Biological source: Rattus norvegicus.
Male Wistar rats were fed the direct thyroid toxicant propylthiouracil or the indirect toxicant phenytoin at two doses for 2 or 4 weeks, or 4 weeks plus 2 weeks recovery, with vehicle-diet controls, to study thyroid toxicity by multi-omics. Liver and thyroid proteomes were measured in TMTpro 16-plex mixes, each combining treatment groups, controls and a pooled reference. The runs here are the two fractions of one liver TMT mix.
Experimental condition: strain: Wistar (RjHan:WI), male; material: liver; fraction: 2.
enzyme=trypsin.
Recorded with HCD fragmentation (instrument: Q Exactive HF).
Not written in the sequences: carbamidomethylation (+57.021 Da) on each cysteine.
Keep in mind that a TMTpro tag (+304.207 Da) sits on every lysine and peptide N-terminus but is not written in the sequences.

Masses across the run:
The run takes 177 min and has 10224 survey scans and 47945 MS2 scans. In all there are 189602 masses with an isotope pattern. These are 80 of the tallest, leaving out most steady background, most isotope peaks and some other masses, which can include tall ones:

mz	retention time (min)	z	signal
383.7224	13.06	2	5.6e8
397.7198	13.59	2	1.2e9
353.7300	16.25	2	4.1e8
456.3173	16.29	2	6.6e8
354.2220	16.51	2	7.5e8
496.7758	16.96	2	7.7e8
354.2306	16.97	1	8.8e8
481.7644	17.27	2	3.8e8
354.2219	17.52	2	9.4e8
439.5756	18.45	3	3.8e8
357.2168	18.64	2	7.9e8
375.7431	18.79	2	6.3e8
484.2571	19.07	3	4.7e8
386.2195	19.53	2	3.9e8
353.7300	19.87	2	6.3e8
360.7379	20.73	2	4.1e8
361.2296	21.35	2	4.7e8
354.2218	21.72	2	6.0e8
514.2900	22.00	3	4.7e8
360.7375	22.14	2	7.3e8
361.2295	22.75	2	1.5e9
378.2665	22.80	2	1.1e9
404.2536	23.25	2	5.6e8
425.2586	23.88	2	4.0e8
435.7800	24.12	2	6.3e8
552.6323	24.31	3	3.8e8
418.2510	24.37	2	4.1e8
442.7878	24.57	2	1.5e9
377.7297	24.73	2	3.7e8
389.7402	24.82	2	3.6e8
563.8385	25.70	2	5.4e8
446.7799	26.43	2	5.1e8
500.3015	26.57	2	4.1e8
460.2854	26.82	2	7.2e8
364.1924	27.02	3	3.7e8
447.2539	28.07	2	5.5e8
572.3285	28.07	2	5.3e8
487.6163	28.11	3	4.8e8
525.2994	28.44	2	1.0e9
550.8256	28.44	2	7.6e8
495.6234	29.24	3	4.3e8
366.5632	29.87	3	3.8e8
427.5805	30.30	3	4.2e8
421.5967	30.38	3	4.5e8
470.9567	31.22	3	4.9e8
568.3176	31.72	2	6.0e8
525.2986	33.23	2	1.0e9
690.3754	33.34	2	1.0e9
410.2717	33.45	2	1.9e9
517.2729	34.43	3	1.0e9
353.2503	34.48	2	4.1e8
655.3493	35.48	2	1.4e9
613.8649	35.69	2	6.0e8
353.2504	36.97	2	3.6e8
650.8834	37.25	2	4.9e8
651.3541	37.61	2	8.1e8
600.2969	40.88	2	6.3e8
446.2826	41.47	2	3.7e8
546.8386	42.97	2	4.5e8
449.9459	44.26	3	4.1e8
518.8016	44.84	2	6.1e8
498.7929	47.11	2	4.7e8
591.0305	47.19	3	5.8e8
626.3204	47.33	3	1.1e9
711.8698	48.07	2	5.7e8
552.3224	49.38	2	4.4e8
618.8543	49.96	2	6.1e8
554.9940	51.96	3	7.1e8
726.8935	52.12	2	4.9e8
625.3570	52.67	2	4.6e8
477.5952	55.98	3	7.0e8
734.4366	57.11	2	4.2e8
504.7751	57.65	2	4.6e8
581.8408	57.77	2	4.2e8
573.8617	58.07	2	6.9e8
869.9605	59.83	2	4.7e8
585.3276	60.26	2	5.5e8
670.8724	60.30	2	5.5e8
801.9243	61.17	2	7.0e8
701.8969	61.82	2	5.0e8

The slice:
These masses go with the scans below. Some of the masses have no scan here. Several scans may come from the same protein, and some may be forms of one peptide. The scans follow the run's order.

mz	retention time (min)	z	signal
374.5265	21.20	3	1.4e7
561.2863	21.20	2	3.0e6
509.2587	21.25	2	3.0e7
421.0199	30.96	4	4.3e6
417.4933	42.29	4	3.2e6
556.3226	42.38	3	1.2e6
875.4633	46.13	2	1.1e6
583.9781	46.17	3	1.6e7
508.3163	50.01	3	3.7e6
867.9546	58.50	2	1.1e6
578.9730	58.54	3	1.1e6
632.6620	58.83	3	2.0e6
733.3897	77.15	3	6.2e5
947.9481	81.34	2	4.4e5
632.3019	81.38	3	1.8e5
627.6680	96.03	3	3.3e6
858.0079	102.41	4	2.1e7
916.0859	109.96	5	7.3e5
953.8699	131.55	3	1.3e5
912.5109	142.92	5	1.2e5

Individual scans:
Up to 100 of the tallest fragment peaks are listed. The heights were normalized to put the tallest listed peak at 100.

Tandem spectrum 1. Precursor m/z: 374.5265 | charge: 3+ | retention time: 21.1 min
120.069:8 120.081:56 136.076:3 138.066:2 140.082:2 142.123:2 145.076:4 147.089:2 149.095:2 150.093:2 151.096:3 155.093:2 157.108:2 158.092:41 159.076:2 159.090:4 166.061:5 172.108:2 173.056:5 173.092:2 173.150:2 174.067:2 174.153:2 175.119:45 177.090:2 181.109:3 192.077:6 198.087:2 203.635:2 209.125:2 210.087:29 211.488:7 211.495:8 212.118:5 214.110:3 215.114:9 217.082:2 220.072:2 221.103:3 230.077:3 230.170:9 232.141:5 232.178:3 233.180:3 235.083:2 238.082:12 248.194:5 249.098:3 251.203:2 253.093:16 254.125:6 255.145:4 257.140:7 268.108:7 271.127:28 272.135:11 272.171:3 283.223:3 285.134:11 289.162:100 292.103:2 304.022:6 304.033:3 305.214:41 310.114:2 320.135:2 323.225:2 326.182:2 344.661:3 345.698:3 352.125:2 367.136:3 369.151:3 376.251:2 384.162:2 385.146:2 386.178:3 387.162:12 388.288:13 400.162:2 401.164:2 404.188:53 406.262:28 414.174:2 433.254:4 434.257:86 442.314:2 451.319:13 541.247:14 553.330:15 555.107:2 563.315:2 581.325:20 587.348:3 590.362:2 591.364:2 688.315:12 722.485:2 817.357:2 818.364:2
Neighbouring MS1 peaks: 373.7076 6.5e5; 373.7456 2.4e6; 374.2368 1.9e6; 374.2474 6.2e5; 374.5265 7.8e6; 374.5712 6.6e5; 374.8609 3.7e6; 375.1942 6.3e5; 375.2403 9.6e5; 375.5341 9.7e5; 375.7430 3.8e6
Top candidate: EFHDGGR
Conf.: 99%
Annotation: 120.081 immonium F; 157.108 y1-H2O+; 158.092 y1-NH3+; 173.056 internal-DG; 175.119 y1+; 215.114 y2-NH3+; 230.077 internal-DGG; 232.141 y2+; 253.093 internal-HD; 257.140 internal-FH-CO; 271.127 y5++; 272.135 y3-NH3+; 285.134 internal-FH; 289.162 y3+; 305.214 whole tag; 310.114 internal-HDG; 344.661 y6++; 367.136 internal-HDGG; 386.178 y4-H2O+; 387.162 y4-NH3+; 400.162 internal-FHD; 404.188 y4+; 406.262 a1+; 434.257 b1+; 541.247 y5+; 553.330 a2+; 563.315 b2-H2O+; 581.325 b2+; 688.315 y6+

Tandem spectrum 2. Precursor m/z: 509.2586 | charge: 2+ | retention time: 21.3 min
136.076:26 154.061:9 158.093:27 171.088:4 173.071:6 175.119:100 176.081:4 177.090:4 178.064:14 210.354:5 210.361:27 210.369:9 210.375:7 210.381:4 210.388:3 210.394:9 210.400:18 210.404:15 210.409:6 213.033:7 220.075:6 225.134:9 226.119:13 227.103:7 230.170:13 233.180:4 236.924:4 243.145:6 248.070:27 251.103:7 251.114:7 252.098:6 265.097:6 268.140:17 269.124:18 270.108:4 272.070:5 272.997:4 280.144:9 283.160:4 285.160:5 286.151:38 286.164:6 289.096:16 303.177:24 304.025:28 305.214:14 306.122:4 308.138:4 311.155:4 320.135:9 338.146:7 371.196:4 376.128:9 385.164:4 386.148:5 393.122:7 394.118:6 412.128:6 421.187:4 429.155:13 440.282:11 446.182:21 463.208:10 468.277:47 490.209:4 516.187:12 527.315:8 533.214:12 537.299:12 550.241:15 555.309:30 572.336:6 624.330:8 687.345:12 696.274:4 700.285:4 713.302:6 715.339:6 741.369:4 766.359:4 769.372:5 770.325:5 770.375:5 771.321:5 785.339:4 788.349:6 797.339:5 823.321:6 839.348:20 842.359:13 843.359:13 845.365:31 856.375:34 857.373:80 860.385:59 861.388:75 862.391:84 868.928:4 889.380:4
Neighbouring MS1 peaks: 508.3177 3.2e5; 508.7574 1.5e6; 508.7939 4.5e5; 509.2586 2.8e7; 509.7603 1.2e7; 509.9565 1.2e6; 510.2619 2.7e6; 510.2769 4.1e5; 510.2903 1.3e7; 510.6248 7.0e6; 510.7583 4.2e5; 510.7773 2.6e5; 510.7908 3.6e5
Top candidate: unassigned

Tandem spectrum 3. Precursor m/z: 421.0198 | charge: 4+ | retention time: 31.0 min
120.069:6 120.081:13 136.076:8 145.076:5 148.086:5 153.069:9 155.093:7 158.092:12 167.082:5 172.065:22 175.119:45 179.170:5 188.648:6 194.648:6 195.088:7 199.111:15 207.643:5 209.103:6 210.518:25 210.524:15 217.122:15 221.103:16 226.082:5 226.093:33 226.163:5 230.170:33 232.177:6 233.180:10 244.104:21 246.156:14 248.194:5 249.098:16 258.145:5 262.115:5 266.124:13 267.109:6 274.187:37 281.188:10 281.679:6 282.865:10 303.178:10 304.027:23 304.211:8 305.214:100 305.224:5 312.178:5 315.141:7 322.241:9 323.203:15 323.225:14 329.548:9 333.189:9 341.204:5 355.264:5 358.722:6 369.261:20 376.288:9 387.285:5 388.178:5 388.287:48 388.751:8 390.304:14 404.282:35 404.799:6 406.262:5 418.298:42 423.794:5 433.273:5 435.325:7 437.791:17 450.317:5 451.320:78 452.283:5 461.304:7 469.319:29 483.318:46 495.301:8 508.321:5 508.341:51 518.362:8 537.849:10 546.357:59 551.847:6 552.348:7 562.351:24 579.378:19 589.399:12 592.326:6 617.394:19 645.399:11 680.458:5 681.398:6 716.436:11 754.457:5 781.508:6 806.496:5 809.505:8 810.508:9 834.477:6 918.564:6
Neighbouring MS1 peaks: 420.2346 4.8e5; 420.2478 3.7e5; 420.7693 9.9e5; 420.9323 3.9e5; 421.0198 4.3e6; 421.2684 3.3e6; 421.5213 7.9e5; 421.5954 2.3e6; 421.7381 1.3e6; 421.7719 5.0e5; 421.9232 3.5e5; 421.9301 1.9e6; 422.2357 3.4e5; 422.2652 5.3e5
Top candidate: KDLAHGK
Conf.: 95%
Annotation: 226.163 y1++; 305.214 whole tag; 323.203 y3++; 358.722 y4++; 369.261 b1++; 451.320 y1+; 483.318 b3++; 508.341 y2+; 645.399 y3+; 716.436 y4+

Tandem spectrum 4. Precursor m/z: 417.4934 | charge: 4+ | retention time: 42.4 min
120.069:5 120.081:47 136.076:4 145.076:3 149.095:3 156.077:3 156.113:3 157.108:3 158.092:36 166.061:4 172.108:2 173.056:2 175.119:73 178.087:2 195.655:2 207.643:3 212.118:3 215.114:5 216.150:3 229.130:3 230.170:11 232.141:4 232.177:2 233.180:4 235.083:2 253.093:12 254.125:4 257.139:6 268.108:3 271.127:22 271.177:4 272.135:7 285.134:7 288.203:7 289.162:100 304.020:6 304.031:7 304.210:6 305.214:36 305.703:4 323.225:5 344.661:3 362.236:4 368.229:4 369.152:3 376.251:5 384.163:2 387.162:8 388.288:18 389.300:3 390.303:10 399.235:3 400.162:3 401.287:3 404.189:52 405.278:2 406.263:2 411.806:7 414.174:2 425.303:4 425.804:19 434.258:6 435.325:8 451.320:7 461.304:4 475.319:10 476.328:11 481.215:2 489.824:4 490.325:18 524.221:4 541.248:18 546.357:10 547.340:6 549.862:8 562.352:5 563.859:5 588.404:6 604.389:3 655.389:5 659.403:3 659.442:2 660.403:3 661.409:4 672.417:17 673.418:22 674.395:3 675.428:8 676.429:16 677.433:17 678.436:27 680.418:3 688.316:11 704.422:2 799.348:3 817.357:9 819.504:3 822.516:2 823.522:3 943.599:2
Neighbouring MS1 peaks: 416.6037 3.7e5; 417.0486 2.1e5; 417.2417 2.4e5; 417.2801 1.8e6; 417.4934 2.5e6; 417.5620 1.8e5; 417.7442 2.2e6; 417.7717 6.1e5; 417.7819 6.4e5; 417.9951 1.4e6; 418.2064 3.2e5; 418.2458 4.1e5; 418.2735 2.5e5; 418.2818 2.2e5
Compared with scan 1, this peptide measures about 545.39 Da heavier. Shared peaks include scan 1's y1+, y2+, y3+, y4+, y5+, y5++, y6+ and y6++.
Top candidate: LKEFHDGGR
Conf.: 99%
Annotation: 120.081 immonium F; 157.108 y1-H2O+; 158.092 y1-NH3+; 173.056 internal-DG; 175.119 y1+; 215.114 y2-NH3+; 232.141 y2+; 253.093 internal-HD; 257.139 internal-FH-CO; 271.127 y5++; 272.135 y3-NH3+; 285.134 internal-FH; 289.162 y3+; 305.214 whole tag; 344.661 y6++; 387.162 y4-NH3+; 390.303 a1+; 400.162 internal-FHD; 404.189 y4+; 414.174 internal-EFH; 425.804 b2++; 490.325 b3++; 524.221 y5-NH3+; 541.248 y5+; 562.352 internal-KE; 563.859 b4++; 688.316 y6+; 799.348 y7-H2O+; 817.357 y7+

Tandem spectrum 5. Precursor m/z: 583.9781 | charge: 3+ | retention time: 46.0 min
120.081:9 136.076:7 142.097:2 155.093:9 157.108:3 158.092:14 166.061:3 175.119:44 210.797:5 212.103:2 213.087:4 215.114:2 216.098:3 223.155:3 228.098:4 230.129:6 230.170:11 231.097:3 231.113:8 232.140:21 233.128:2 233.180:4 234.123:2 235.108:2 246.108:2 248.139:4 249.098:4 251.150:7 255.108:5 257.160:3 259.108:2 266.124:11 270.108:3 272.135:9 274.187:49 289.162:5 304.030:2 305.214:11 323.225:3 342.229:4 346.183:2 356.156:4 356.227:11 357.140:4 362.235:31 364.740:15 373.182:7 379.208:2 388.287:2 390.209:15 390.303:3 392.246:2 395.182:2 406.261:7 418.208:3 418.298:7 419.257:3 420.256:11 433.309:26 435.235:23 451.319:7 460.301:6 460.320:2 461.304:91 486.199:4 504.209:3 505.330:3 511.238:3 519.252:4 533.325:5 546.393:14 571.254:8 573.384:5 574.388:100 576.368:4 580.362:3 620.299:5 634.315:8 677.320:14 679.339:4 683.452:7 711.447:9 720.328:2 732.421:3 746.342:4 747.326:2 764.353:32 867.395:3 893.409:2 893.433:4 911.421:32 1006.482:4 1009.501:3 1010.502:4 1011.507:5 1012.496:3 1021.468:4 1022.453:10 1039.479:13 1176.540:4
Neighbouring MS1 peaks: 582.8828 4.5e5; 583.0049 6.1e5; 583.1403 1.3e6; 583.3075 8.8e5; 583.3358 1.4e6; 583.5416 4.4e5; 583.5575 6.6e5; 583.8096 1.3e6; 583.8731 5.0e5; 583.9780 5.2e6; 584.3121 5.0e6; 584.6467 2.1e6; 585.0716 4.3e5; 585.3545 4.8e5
Top candidate: GVLHQFSGTETNR
Conf.: 99%
Annotation: 120.081 immonium F; 157.108 y1-H2O+; 158.092 y1-NH3+; 175.119 y1+; 213.087 internal-TE-H2O; 216.098 internal-TN; 223.155 internal-LH-CO; 228.098 internal-SGT-H2O; 231.097 internal-TE; 235.108 internal-FS; 246.108 internal-SGT; 251.150 internal-LH; 266.124 internal-HQ; 272.135 y2-NH3+; 289.162 y2+; 305.214 whole tag; 356.227 b4++; 362.235 b1+; 373.182 y3-NH3+; 379.208 internal-LHQ; 390.209 y3+; 420.256 b5++; 433.309 a2+; 461.304 b2+; 511.238 y9-H2O++; 519.252 y4+; 546.393 a3+; 574.388 b3+; 620.299 y5+; 677.320 y6+; 683.452 a4+; 711.447 b4+; 746.342 y7-H2O+; 747.326 y7-NH3+; 764.353 y7+; 893.409 y8-H2O+; 911.421 y8+; 1021.468 y9-H2O+; 1022.453 y9-NH3+; 1039.479 y9+; 1176.540 y10+

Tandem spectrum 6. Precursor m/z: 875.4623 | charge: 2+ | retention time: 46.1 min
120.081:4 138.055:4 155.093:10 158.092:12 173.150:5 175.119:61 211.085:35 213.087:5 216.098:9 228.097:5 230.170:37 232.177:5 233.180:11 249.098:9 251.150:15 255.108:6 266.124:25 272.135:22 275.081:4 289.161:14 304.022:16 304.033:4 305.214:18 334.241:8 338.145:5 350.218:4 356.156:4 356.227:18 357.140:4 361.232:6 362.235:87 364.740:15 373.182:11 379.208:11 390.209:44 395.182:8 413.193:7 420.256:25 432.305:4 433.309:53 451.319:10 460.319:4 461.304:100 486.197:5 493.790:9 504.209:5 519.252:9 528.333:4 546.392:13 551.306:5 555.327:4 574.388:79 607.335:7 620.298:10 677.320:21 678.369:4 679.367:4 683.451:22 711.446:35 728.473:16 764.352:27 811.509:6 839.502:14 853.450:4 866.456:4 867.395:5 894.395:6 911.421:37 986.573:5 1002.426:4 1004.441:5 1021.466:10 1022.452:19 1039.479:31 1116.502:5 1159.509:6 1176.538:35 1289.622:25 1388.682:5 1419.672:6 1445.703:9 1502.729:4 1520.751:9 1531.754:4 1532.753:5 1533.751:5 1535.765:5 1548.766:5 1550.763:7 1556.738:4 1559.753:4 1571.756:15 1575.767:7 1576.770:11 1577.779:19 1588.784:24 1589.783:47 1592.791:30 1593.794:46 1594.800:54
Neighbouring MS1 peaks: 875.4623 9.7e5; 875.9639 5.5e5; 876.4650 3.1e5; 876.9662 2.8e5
Same neutral mass as scan 5, in a different charge state and at about the same time. Shared peaks include that scan's y3+, y4+, y5+, y6+, y7+, y8+, y9+ and y10+.
Top candidate: GVLHQFSGTETNR
Conf.: 99%
Annotation: 120.081 immonium F; 158.092 y1-NH3+; 175.119 y1+; 216.098 internal-TN; 251.150 internal-LH; 266.124 internal-HQ; 272.135 y2-NH3+; 289.161 y2+; 305.214 whole tag; 334.241 a1+; 350.218 internal-VLH; 362.235 b1+; 373.182 y3-NH3+; 379.208 internal-LHQ; 390.209 y3+; 413.193 internal-HQF; 433.309 a2+; 461.304 b2+; 493.790 b6++; 519.252 y4+; 546.392 a3+; 574.388 b3+; 607.335 b9-H2O++; 620.298 y5+; 677.320 y6+; 683.451 a4+; 711.446 b4+; 764.352 y7+; 811.509 a5+; 839.502 b5+; 866.456 parent-H2O++; 894.395 y8-NH3+; 911.421 y8+; 986.573 b6+; 1021.466 y9-H2O+; 1022.452 y9-NH3+; 1039.479 y9+; 1159.509 y10-NH3+; 1176.538 y10+; 1289.622 y11+; 1388.682 y12+

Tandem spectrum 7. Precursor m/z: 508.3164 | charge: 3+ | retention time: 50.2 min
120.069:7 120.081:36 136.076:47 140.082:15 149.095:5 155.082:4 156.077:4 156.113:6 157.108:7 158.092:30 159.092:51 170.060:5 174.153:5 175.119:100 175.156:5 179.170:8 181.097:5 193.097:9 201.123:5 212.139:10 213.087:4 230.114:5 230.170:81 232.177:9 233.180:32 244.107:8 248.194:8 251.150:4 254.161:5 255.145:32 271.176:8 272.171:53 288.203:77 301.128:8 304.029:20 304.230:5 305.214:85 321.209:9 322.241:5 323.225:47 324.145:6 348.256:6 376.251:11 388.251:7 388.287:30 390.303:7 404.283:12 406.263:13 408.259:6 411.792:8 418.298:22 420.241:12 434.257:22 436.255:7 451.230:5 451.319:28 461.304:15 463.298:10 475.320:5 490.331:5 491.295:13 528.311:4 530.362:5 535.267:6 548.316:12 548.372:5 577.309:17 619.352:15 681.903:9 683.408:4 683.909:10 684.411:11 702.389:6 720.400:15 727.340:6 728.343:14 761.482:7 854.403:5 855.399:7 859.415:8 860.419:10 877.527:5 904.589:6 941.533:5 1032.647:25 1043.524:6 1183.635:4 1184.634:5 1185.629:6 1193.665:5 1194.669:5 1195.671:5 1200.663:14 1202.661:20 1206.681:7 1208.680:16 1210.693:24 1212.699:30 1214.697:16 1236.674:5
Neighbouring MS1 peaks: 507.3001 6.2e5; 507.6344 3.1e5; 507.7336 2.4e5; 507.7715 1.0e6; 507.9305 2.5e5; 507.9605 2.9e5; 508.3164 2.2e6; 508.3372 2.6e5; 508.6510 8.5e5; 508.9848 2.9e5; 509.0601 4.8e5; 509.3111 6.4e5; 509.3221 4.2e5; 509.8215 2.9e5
Top candidate: WGATVKPR
Conf.: 99%
Annotation: 157.108 y1-H2O+; 158.092 y1-NH3+; 159.092 immonium W; 175.119 y1+; 230.114 internal-GAT; 254.161 y2-H2O+; 255.145 y2-NH3+; 272.171 y2+; 305.214 whole tag; 463.298 a1+; 491.295 b1+; 548.316 b2+; 619.352 b3+; 702.389 b4-H2O+; 720.400 b4+; 904.589 y5+; 1032.647 y7+

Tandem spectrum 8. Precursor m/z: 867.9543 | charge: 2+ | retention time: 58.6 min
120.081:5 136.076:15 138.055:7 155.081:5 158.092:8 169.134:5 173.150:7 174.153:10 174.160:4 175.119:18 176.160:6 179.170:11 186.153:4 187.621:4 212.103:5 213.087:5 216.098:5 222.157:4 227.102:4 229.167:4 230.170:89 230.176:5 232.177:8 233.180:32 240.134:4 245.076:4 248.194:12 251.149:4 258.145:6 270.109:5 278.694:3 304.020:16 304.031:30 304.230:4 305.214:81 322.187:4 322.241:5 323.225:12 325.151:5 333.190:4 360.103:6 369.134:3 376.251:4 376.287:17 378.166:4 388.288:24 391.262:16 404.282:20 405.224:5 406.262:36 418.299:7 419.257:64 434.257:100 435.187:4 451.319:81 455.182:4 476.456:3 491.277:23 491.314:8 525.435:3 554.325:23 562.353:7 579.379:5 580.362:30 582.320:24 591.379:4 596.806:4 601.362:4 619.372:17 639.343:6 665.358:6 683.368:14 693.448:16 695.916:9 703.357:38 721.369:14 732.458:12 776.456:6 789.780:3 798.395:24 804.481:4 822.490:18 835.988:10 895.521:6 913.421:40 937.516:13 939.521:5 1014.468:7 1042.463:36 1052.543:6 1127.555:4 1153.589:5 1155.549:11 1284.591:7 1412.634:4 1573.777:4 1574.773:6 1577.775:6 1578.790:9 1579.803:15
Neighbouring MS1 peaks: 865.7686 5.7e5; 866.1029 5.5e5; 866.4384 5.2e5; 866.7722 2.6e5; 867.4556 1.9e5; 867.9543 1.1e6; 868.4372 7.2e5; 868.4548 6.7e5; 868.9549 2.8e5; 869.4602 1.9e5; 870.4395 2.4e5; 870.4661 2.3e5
Top candidate: GGYDLESEEK
Conf.: 85%
Annotation: 136.076 immonium Y; 305.214 whole tag; 391.262 a2+; 419.257 b2+; 451.319 y1+; 554.325 a3+; 562.353 y2-H2O+; 580.362 y2+; 582.320 b3+; 1127.555 a8+; 1153.589 y7+; 1155.549 b8+; 1284.591 b9+

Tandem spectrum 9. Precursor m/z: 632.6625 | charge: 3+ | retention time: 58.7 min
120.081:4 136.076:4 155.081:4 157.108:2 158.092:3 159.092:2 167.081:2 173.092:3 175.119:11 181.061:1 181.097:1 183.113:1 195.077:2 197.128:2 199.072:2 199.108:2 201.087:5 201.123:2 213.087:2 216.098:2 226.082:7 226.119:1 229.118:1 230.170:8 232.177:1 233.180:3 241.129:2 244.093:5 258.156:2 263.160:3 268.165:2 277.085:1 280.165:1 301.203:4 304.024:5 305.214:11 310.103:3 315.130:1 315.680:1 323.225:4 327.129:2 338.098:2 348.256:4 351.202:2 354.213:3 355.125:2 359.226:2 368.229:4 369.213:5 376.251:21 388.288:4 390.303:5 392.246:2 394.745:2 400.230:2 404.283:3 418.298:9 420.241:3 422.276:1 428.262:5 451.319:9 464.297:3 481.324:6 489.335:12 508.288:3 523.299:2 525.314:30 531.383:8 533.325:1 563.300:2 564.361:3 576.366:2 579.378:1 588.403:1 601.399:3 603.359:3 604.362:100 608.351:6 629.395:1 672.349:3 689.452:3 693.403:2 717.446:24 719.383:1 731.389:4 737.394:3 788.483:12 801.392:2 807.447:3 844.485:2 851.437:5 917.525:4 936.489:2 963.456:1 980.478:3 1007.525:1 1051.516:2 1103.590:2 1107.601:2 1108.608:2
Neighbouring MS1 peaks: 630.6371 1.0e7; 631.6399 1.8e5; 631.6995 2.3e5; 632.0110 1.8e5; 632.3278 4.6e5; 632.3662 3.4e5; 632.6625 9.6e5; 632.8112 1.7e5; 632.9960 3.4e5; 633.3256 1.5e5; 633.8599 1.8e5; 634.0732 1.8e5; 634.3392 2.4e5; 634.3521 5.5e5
Top candidate: VEALQSGGGQERGM[Oxidation]R via the M+1 peak
Conf.: 99%
Annotation: 157.108 y1-H2O+; 158.092 y1-NH3+; 175.119 y1+; 258.156 y2-CH4SO+; 305.214 whole tag; 315.130 internal-GQE; 404.283 b1+; 533.325 b2+; 576.366 a3+; 604.362 b3+; 689.452 a4+; 717.446 b4+

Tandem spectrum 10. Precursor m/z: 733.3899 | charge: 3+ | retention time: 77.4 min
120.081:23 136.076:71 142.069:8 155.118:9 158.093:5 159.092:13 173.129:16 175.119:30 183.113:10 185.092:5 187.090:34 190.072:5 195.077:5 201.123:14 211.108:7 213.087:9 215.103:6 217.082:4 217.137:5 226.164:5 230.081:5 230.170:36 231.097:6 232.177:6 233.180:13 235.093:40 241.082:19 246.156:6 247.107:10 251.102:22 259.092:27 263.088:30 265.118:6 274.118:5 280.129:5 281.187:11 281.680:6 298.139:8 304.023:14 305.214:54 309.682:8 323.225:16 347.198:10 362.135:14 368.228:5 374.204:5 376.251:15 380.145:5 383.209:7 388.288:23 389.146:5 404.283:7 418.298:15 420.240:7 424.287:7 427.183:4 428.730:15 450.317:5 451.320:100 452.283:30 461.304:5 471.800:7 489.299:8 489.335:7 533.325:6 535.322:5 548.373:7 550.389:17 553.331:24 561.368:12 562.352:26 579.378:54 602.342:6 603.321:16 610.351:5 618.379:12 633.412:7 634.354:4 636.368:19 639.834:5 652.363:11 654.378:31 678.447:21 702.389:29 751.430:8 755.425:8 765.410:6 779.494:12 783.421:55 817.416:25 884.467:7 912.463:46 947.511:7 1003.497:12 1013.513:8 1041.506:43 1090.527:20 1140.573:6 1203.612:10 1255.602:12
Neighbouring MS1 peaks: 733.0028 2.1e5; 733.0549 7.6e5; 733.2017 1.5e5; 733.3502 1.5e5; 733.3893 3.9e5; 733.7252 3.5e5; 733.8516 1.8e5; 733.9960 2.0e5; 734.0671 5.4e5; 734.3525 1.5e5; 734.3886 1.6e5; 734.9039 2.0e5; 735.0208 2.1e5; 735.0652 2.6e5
Top candidate: FTTEEEVDYTVQK via the M+1 peak
Conf.: 99%
Annotation: 120.081 immonium F; 136.076 immonium Y; 226.164 y1++; 281.680 y2-NH3++; 305.214 whole tag; 362.135 internal-DYT-H2O; 380.145 internal-DYT; 424.287 a1+; 451.320 y1+; 452.283 b1+; 535.322 b2-H2O+; 553.331 b2+; 561.368 y2-H2O+; 562.352 y2-NH3+; 579.378 y2+; 636.368 b3-H2O+; 654.378 b3+; 678.447 y3+; 755.425 a4+; 765.410 b4-H2O+; 779.494 y4+; 783.421 b4+; 884.467 a5+; 912.463 b5+; 1013.513 a6+; 1041.506 b6+; 1140.573 b7+; 1255.602 b8+

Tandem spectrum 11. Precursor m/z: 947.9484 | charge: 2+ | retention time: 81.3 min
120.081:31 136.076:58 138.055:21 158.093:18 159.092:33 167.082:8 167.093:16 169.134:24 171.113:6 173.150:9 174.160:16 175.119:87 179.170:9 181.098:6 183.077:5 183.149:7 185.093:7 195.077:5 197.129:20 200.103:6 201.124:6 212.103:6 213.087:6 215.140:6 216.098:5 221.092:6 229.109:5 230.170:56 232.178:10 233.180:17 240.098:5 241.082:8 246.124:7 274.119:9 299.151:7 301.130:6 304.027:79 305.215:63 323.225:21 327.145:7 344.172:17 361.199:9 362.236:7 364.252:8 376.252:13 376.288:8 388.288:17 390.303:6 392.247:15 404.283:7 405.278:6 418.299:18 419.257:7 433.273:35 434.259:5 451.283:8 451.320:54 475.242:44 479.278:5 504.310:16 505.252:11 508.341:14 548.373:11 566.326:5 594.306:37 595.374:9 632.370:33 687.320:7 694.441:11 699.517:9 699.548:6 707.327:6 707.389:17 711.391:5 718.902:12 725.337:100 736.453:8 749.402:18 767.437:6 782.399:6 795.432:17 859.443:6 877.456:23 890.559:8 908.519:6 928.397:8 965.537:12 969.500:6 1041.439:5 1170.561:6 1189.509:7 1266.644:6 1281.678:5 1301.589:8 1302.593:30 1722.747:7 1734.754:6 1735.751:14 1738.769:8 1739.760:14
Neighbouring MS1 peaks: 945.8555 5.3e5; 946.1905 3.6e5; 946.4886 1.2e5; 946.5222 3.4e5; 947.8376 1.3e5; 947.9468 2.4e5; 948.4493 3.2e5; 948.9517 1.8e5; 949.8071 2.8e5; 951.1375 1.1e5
Top candidate: SSDLFNSDGYGSWR
Conf.: 99%
Annotation: 120.081 immonium F; 136.076 immonium Y; 158.093 y1-NH3+; 159.092 immonium W; 175.119 y1+; 305.215 whole tag; 344.172 y2-NH3+; 361.199 y2+; 364.252 a1+; 392.247 b1+; 451.283 a2+; 479.278 b2+; 505.252 y4+; 594.306 b3+; 707.327 y6-H2O+; 707.389 b4+; 725.337 y6+; 1041.439 y9+; 1170.561 b8+; 1301.589 y11+

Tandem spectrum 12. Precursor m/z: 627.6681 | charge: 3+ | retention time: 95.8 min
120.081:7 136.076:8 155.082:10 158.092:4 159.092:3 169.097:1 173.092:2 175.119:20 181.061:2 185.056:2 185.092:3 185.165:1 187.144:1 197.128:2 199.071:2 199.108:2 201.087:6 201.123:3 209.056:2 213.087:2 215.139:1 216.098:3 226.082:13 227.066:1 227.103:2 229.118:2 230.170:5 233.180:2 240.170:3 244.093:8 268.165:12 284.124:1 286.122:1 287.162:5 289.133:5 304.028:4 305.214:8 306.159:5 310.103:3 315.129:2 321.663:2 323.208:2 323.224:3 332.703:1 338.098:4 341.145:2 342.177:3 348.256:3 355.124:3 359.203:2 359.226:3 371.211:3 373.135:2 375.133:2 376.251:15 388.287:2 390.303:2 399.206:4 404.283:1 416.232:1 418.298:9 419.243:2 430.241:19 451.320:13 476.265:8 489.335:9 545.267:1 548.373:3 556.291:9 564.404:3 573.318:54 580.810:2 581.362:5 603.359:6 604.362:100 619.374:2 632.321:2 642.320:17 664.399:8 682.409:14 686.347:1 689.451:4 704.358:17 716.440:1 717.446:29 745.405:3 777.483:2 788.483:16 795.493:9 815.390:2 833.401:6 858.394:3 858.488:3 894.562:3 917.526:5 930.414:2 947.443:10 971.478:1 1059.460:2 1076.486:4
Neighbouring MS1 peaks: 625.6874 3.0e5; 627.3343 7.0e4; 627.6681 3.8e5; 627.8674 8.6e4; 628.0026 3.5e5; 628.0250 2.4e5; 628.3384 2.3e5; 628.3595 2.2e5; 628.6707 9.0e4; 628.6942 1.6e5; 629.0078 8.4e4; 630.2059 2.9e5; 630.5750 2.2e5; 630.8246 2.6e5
Top candidate: VEALQSGGGQERGMR via the M+2 peak
Conf.: 99%
Annotation: 158.092 y1-NH3+; 175.119 y1+; 289.133 y2-NH3+; 305.214 whole tag; 306.159 y2+; 315.129 internal-GQE; 404.283 b1+; 604.362 b3+; 689.451 a4+; 717.446 b4+; 815.390 y7-H2O+; 833.401 y7+; 930.414 y9-NH3+; 947.443 y9+

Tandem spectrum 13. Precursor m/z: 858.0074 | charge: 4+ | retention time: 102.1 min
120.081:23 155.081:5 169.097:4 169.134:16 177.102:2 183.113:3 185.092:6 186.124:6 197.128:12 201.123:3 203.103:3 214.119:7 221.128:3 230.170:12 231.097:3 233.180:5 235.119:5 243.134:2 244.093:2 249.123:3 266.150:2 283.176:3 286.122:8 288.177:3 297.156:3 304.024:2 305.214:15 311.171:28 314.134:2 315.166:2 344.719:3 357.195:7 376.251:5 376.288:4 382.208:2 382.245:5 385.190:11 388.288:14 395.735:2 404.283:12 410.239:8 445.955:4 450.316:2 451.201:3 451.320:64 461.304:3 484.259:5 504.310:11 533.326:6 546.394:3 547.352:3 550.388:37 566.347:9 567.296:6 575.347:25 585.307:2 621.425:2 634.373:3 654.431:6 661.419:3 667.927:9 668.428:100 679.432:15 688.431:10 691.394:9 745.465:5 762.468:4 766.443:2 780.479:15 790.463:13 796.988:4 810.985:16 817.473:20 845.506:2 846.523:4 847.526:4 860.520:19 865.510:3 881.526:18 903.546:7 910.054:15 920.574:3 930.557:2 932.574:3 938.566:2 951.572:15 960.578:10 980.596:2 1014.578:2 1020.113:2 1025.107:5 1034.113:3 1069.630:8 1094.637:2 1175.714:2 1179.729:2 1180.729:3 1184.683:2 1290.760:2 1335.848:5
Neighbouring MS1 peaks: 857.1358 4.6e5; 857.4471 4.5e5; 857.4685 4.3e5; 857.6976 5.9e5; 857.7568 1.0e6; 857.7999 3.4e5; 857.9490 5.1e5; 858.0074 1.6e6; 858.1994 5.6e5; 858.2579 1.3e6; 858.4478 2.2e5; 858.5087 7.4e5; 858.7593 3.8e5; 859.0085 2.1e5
Top candidate: VETGVLKPGMVVTFAPVNVTTEVK via the M+1 peak
Conf.: 90%
Annotation: 120.081 immonium F; 155.081 internal-PG; 169.097 internal-AP; 169.134 internal-PV-CO; 183.113 internal-VT-H2O; 185.092 internal-TT-H2O; 186.124 internal-VN-CO; 197.128 internal-PV; 201.123 internal-VT; 203.103 internal-TT; 214.119 internal-VN; 221.128 internal-TF-CO; 231.097 internal-ET; 249.123 internal-TF; 286.122 internal-PGM; 297.156 internal-NVT-H2O; 305.214 whole tag; 311.171 internal-PVN; 315.166 internal-NVT; 376.288 a1+; 382.208 internal-APVN; 385.190 internal-PGMV; 404.283 b1+; 410.239 internal-PVNV; 451.320 y1+; 484.259 internal-PGMVV; 533.326 b2+; 546.394 internal-LK; 550.388 y2+; 585.307 internal-PGMVVT; 634.373 b3+; 661.419 y3-H2O+; 668.428 b7++; 679.432 y3+; 691.394 b4+; 745.465 b9++; 762.468 y4-H2O+; 780.479 y4+; 790.463 b5+; 810.985 b10++; 860.520 b11++; 881.526 y5+; 903.546 b6+; 910.054 b12++; 951.572 b13-H2O++; 960.578 b13++; 980.596 y6+; 1025.107 b14-H2O++; 1034.113 b14++; 1069.630 b15++; 1094.637 y7+; 1290.760 y9+; 1335.848 b7+

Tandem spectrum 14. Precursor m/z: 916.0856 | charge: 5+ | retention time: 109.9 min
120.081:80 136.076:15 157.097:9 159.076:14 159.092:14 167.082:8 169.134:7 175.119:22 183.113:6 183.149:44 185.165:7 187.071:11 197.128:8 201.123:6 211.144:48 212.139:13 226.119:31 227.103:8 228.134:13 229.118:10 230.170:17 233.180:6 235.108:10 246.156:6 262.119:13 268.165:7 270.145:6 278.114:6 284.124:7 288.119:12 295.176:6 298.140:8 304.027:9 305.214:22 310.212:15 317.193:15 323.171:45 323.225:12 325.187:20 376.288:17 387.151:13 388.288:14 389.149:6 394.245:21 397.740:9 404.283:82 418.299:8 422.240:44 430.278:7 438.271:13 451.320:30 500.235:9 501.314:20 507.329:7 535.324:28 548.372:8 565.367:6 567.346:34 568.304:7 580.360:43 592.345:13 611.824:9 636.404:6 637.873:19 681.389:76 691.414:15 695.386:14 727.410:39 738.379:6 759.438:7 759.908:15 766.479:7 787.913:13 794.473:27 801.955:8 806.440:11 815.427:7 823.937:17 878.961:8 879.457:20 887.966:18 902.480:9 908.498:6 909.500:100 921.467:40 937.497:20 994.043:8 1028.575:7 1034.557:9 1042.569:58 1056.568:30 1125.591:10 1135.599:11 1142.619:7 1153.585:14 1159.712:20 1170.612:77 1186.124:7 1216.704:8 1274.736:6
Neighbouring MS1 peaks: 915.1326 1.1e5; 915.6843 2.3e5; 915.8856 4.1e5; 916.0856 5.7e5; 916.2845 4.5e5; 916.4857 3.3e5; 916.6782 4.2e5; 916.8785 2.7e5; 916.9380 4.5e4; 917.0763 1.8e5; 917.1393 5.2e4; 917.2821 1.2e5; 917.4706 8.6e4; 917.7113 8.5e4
Top candidate: VYNLDFNPPQVLGVDDITGEPLVQQEDDKPEALAAR via the M+2 peak
Conf.: 99%
Annotation: 120.081 immonium F; 136.076 immonium Y; 157.097 internal-GV; 159.076 internal-TG; 175.119 y1+; 183.149 internal-PL-CO; 187.071 internal-GE; 201.123 internal-LD-CO; 211.144 internal-PL; 226.119 internal-PQ; 227.103 internal-EP; 228.134 internal-NL; 229.118 internal-LD; 246.156 y2+; 262.119 internal-FN; 278.114 internal-YN; 284.124 internal-GEP; 288.119 internal-TGE; 298.140 internal-PEA; 305.214 whole tag; 310.212 internal-PLV; 317.193 y3+; 323.171 internal-PPQ; 325.187 internal-PQV; 376.288 a1+; 387.151 internal-GVDD; 404.283 b1+; 422.240 internal-PPQV; 430.278 y4+; 438.271 internal-PQVL; 501.314 y5+; 535.324 internal-PPQVL; 567.346 b2+; 580.360 y8++; 592.345 internal-PPQVLG; 637.873 y9++; 681.389 b3+; 695.386 y10++; 727.410 y7+; 759.908 y11++; 766.479 a4+; 794.473 b4+; 815.427 y12-NH3++; 823.937 y12++; 878.961 y13-H2O++; 879.457 y13-NH3++; 887.966 y13++; 909.500 b5+; 937.497 y14++; 994.043 y15++; 1028.575 a6+; 1042.569 y16++; 1056.568 b6+; 1135.599 y18++; 1142.619 a7+; 1153.585 b7-NH3+; 1159.712 y8+; 1170.612 b7+; 1186.124 y19++; 1274.736 y9+

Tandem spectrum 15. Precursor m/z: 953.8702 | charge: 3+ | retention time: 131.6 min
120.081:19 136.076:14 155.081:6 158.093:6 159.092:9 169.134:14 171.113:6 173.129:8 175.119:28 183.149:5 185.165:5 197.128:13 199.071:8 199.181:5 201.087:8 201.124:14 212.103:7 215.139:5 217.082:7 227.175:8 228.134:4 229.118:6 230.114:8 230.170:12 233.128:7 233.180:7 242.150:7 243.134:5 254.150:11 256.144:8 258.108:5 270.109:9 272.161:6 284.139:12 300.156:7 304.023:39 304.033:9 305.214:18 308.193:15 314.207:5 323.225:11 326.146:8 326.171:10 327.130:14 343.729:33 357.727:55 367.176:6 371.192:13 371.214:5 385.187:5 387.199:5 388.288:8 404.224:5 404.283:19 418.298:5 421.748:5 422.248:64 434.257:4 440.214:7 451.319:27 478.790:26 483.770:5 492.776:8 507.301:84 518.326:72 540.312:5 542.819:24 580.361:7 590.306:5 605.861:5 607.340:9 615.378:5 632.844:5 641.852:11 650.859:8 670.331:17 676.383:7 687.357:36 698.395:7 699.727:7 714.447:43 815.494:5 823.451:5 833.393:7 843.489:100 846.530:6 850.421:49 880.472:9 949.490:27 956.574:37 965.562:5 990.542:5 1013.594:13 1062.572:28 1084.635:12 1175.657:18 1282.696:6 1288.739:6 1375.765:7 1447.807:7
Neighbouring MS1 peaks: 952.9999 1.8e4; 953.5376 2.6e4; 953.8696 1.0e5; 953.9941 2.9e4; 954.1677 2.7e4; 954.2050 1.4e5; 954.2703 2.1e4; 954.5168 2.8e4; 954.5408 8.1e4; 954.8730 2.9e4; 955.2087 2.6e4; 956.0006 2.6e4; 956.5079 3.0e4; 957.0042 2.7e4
Top candidate: VNPVEIGAESLASLLIVYPWTQR
Conf.: 99%
Annotation: 136.076 immonium Y; 158.093 y1-NH3+; 159.092 immonium W; 175.119 y1+; 242.150 internal-IGA; 254.150 internal-SLA-H2O; 258.108 internal-GAE; 272.161 internal-SLA; 300.156 internal-EIG; 305.214 whole tag; 314.207 internal-SLL; 326.171 internal-PVE; 367.176 internal-PWT-H2O; 371.192 internal-EIGA; 385.187 internal-PWT; 387.199 y3-NH3+; 404.224 y3+; 404.283 b1+; 440.214 internal-NPVE; 518.326 b2+; 590.306 y4+; 615.378 b3+; 670.331 y5-NH3+; 687.357 y5+; 714.447 b4+; 815.494 a5+; 833.393 y6-NH3+; 843.489 b5+; 850.421 y6+; 949.490 y7+; 956.574 b6+; 1013.594 b7+; 1062.572 y8+; 1084.635 b8+; 1175.657 y9+; 1282.696 b10-H2O+; 1288.739 y10+; 1375.765 y11+

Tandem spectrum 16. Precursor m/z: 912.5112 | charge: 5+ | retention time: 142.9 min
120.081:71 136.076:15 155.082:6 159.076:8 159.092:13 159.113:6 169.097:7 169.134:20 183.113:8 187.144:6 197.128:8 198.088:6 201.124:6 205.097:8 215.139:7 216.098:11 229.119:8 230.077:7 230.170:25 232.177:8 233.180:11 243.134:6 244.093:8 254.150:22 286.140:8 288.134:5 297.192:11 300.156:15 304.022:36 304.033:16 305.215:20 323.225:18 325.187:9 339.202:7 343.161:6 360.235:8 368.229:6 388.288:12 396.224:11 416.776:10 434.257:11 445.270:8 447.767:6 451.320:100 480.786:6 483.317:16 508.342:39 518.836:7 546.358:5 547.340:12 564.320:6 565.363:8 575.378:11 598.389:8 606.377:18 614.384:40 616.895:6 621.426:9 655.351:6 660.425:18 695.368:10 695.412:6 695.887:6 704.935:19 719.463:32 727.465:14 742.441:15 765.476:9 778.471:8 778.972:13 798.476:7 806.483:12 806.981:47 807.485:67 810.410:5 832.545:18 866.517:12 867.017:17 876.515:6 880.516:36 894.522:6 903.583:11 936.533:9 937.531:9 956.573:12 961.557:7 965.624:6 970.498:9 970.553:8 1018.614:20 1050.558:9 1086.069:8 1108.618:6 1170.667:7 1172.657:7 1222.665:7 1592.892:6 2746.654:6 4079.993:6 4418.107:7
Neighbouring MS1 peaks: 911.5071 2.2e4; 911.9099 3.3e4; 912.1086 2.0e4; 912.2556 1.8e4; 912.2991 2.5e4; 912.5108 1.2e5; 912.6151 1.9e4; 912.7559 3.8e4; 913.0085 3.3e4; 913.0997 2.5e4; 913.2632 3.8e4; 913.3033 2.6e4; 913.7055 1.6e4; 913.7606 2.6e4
Top candidate: unidentified

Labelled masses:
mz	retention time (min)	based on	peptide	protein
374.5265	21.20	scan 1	EFHDGGR	Adtrp
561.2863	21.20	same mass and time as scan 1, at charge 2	EFHDGGR	Adtrp
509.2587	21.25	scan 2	unknown	-
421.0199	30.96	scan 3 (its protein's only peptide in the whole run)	KDLAHGK	Btbd8 (rests on one peptide)
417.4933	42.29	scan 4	LKEFHDGGR	Adtrp
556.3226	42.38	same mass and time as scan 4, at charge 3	LKEFHDGGR	Adtrp
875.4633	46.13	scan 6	GVLHQFSGTETNR	Ak4
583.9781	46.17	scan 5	GVLHQFSGTETNR	Ak4
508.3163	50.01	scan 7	WGATVKPR	Adtrp
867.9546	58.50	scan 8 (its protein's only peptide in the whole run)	GGYDLESEEK	Hbegf (rests on one peptide)
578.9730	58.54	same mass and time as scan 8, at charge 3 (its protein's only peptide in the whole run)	GGYDLESEEK	Hbegf (rests on one peptide)
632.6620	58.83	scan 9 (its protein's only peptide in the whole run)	VEALQSGGGQERGM[Oxidation]R via the M+1 peak	Nfs1 (rests on one peptide)
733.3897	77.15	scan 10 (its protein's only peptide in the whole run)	FTTEEEVDYTVQK via the M+1 peak	Nfs1 (rests on one peptide)
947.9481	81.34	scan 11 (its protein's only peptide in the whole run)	SSDLFNSDGYGSWR	Mug6 (rests on one peptide)
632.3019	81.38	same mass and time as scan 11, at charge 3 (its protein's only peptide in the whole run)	SSDLFNSDGYGSWR	Mug6 (rests on one peptide)
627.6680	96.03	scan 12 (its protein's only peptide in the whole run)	VEALQSGGGQERGMR via the M+2 peak	Nfs1 (rests on one peptide)
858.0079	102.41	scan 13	VETGVLKPGMVVTFAPVNVTTEVK via the M+1 peak	Eef1a1
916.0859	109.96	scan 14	VYNLDFNPPQVLGVDDITGEPLVQQEDDKPEALAAR via the M+2 peak	Ak4
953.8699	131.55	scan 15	VNPVEIGAESLASLLIVYPWTQR	Zero beta-globin (Q63011)
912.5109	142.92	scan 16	unknown	-

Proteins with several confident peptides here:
- Scans 1, 4 and 7: 3 peptides of Androgen-dependent TFPI-regulating protein (Adtrp, Q5M828). These scans cover residues 34-42 and 219-226 of its 230 residues.
- Scans 5, 6 and 14: 2 peptides of Adenylate kinase 4, mitochondrial (Ak4, Q9WUS0). These scans cover residues 135-170 and 189-201 of its 223 residues.
- Scans 9, 10 and 12: 2 peptides of Cysteine desulfurase (Nfs1, Q99P39). These scans cover residues 272-286 and 407-419 of its 451 residues.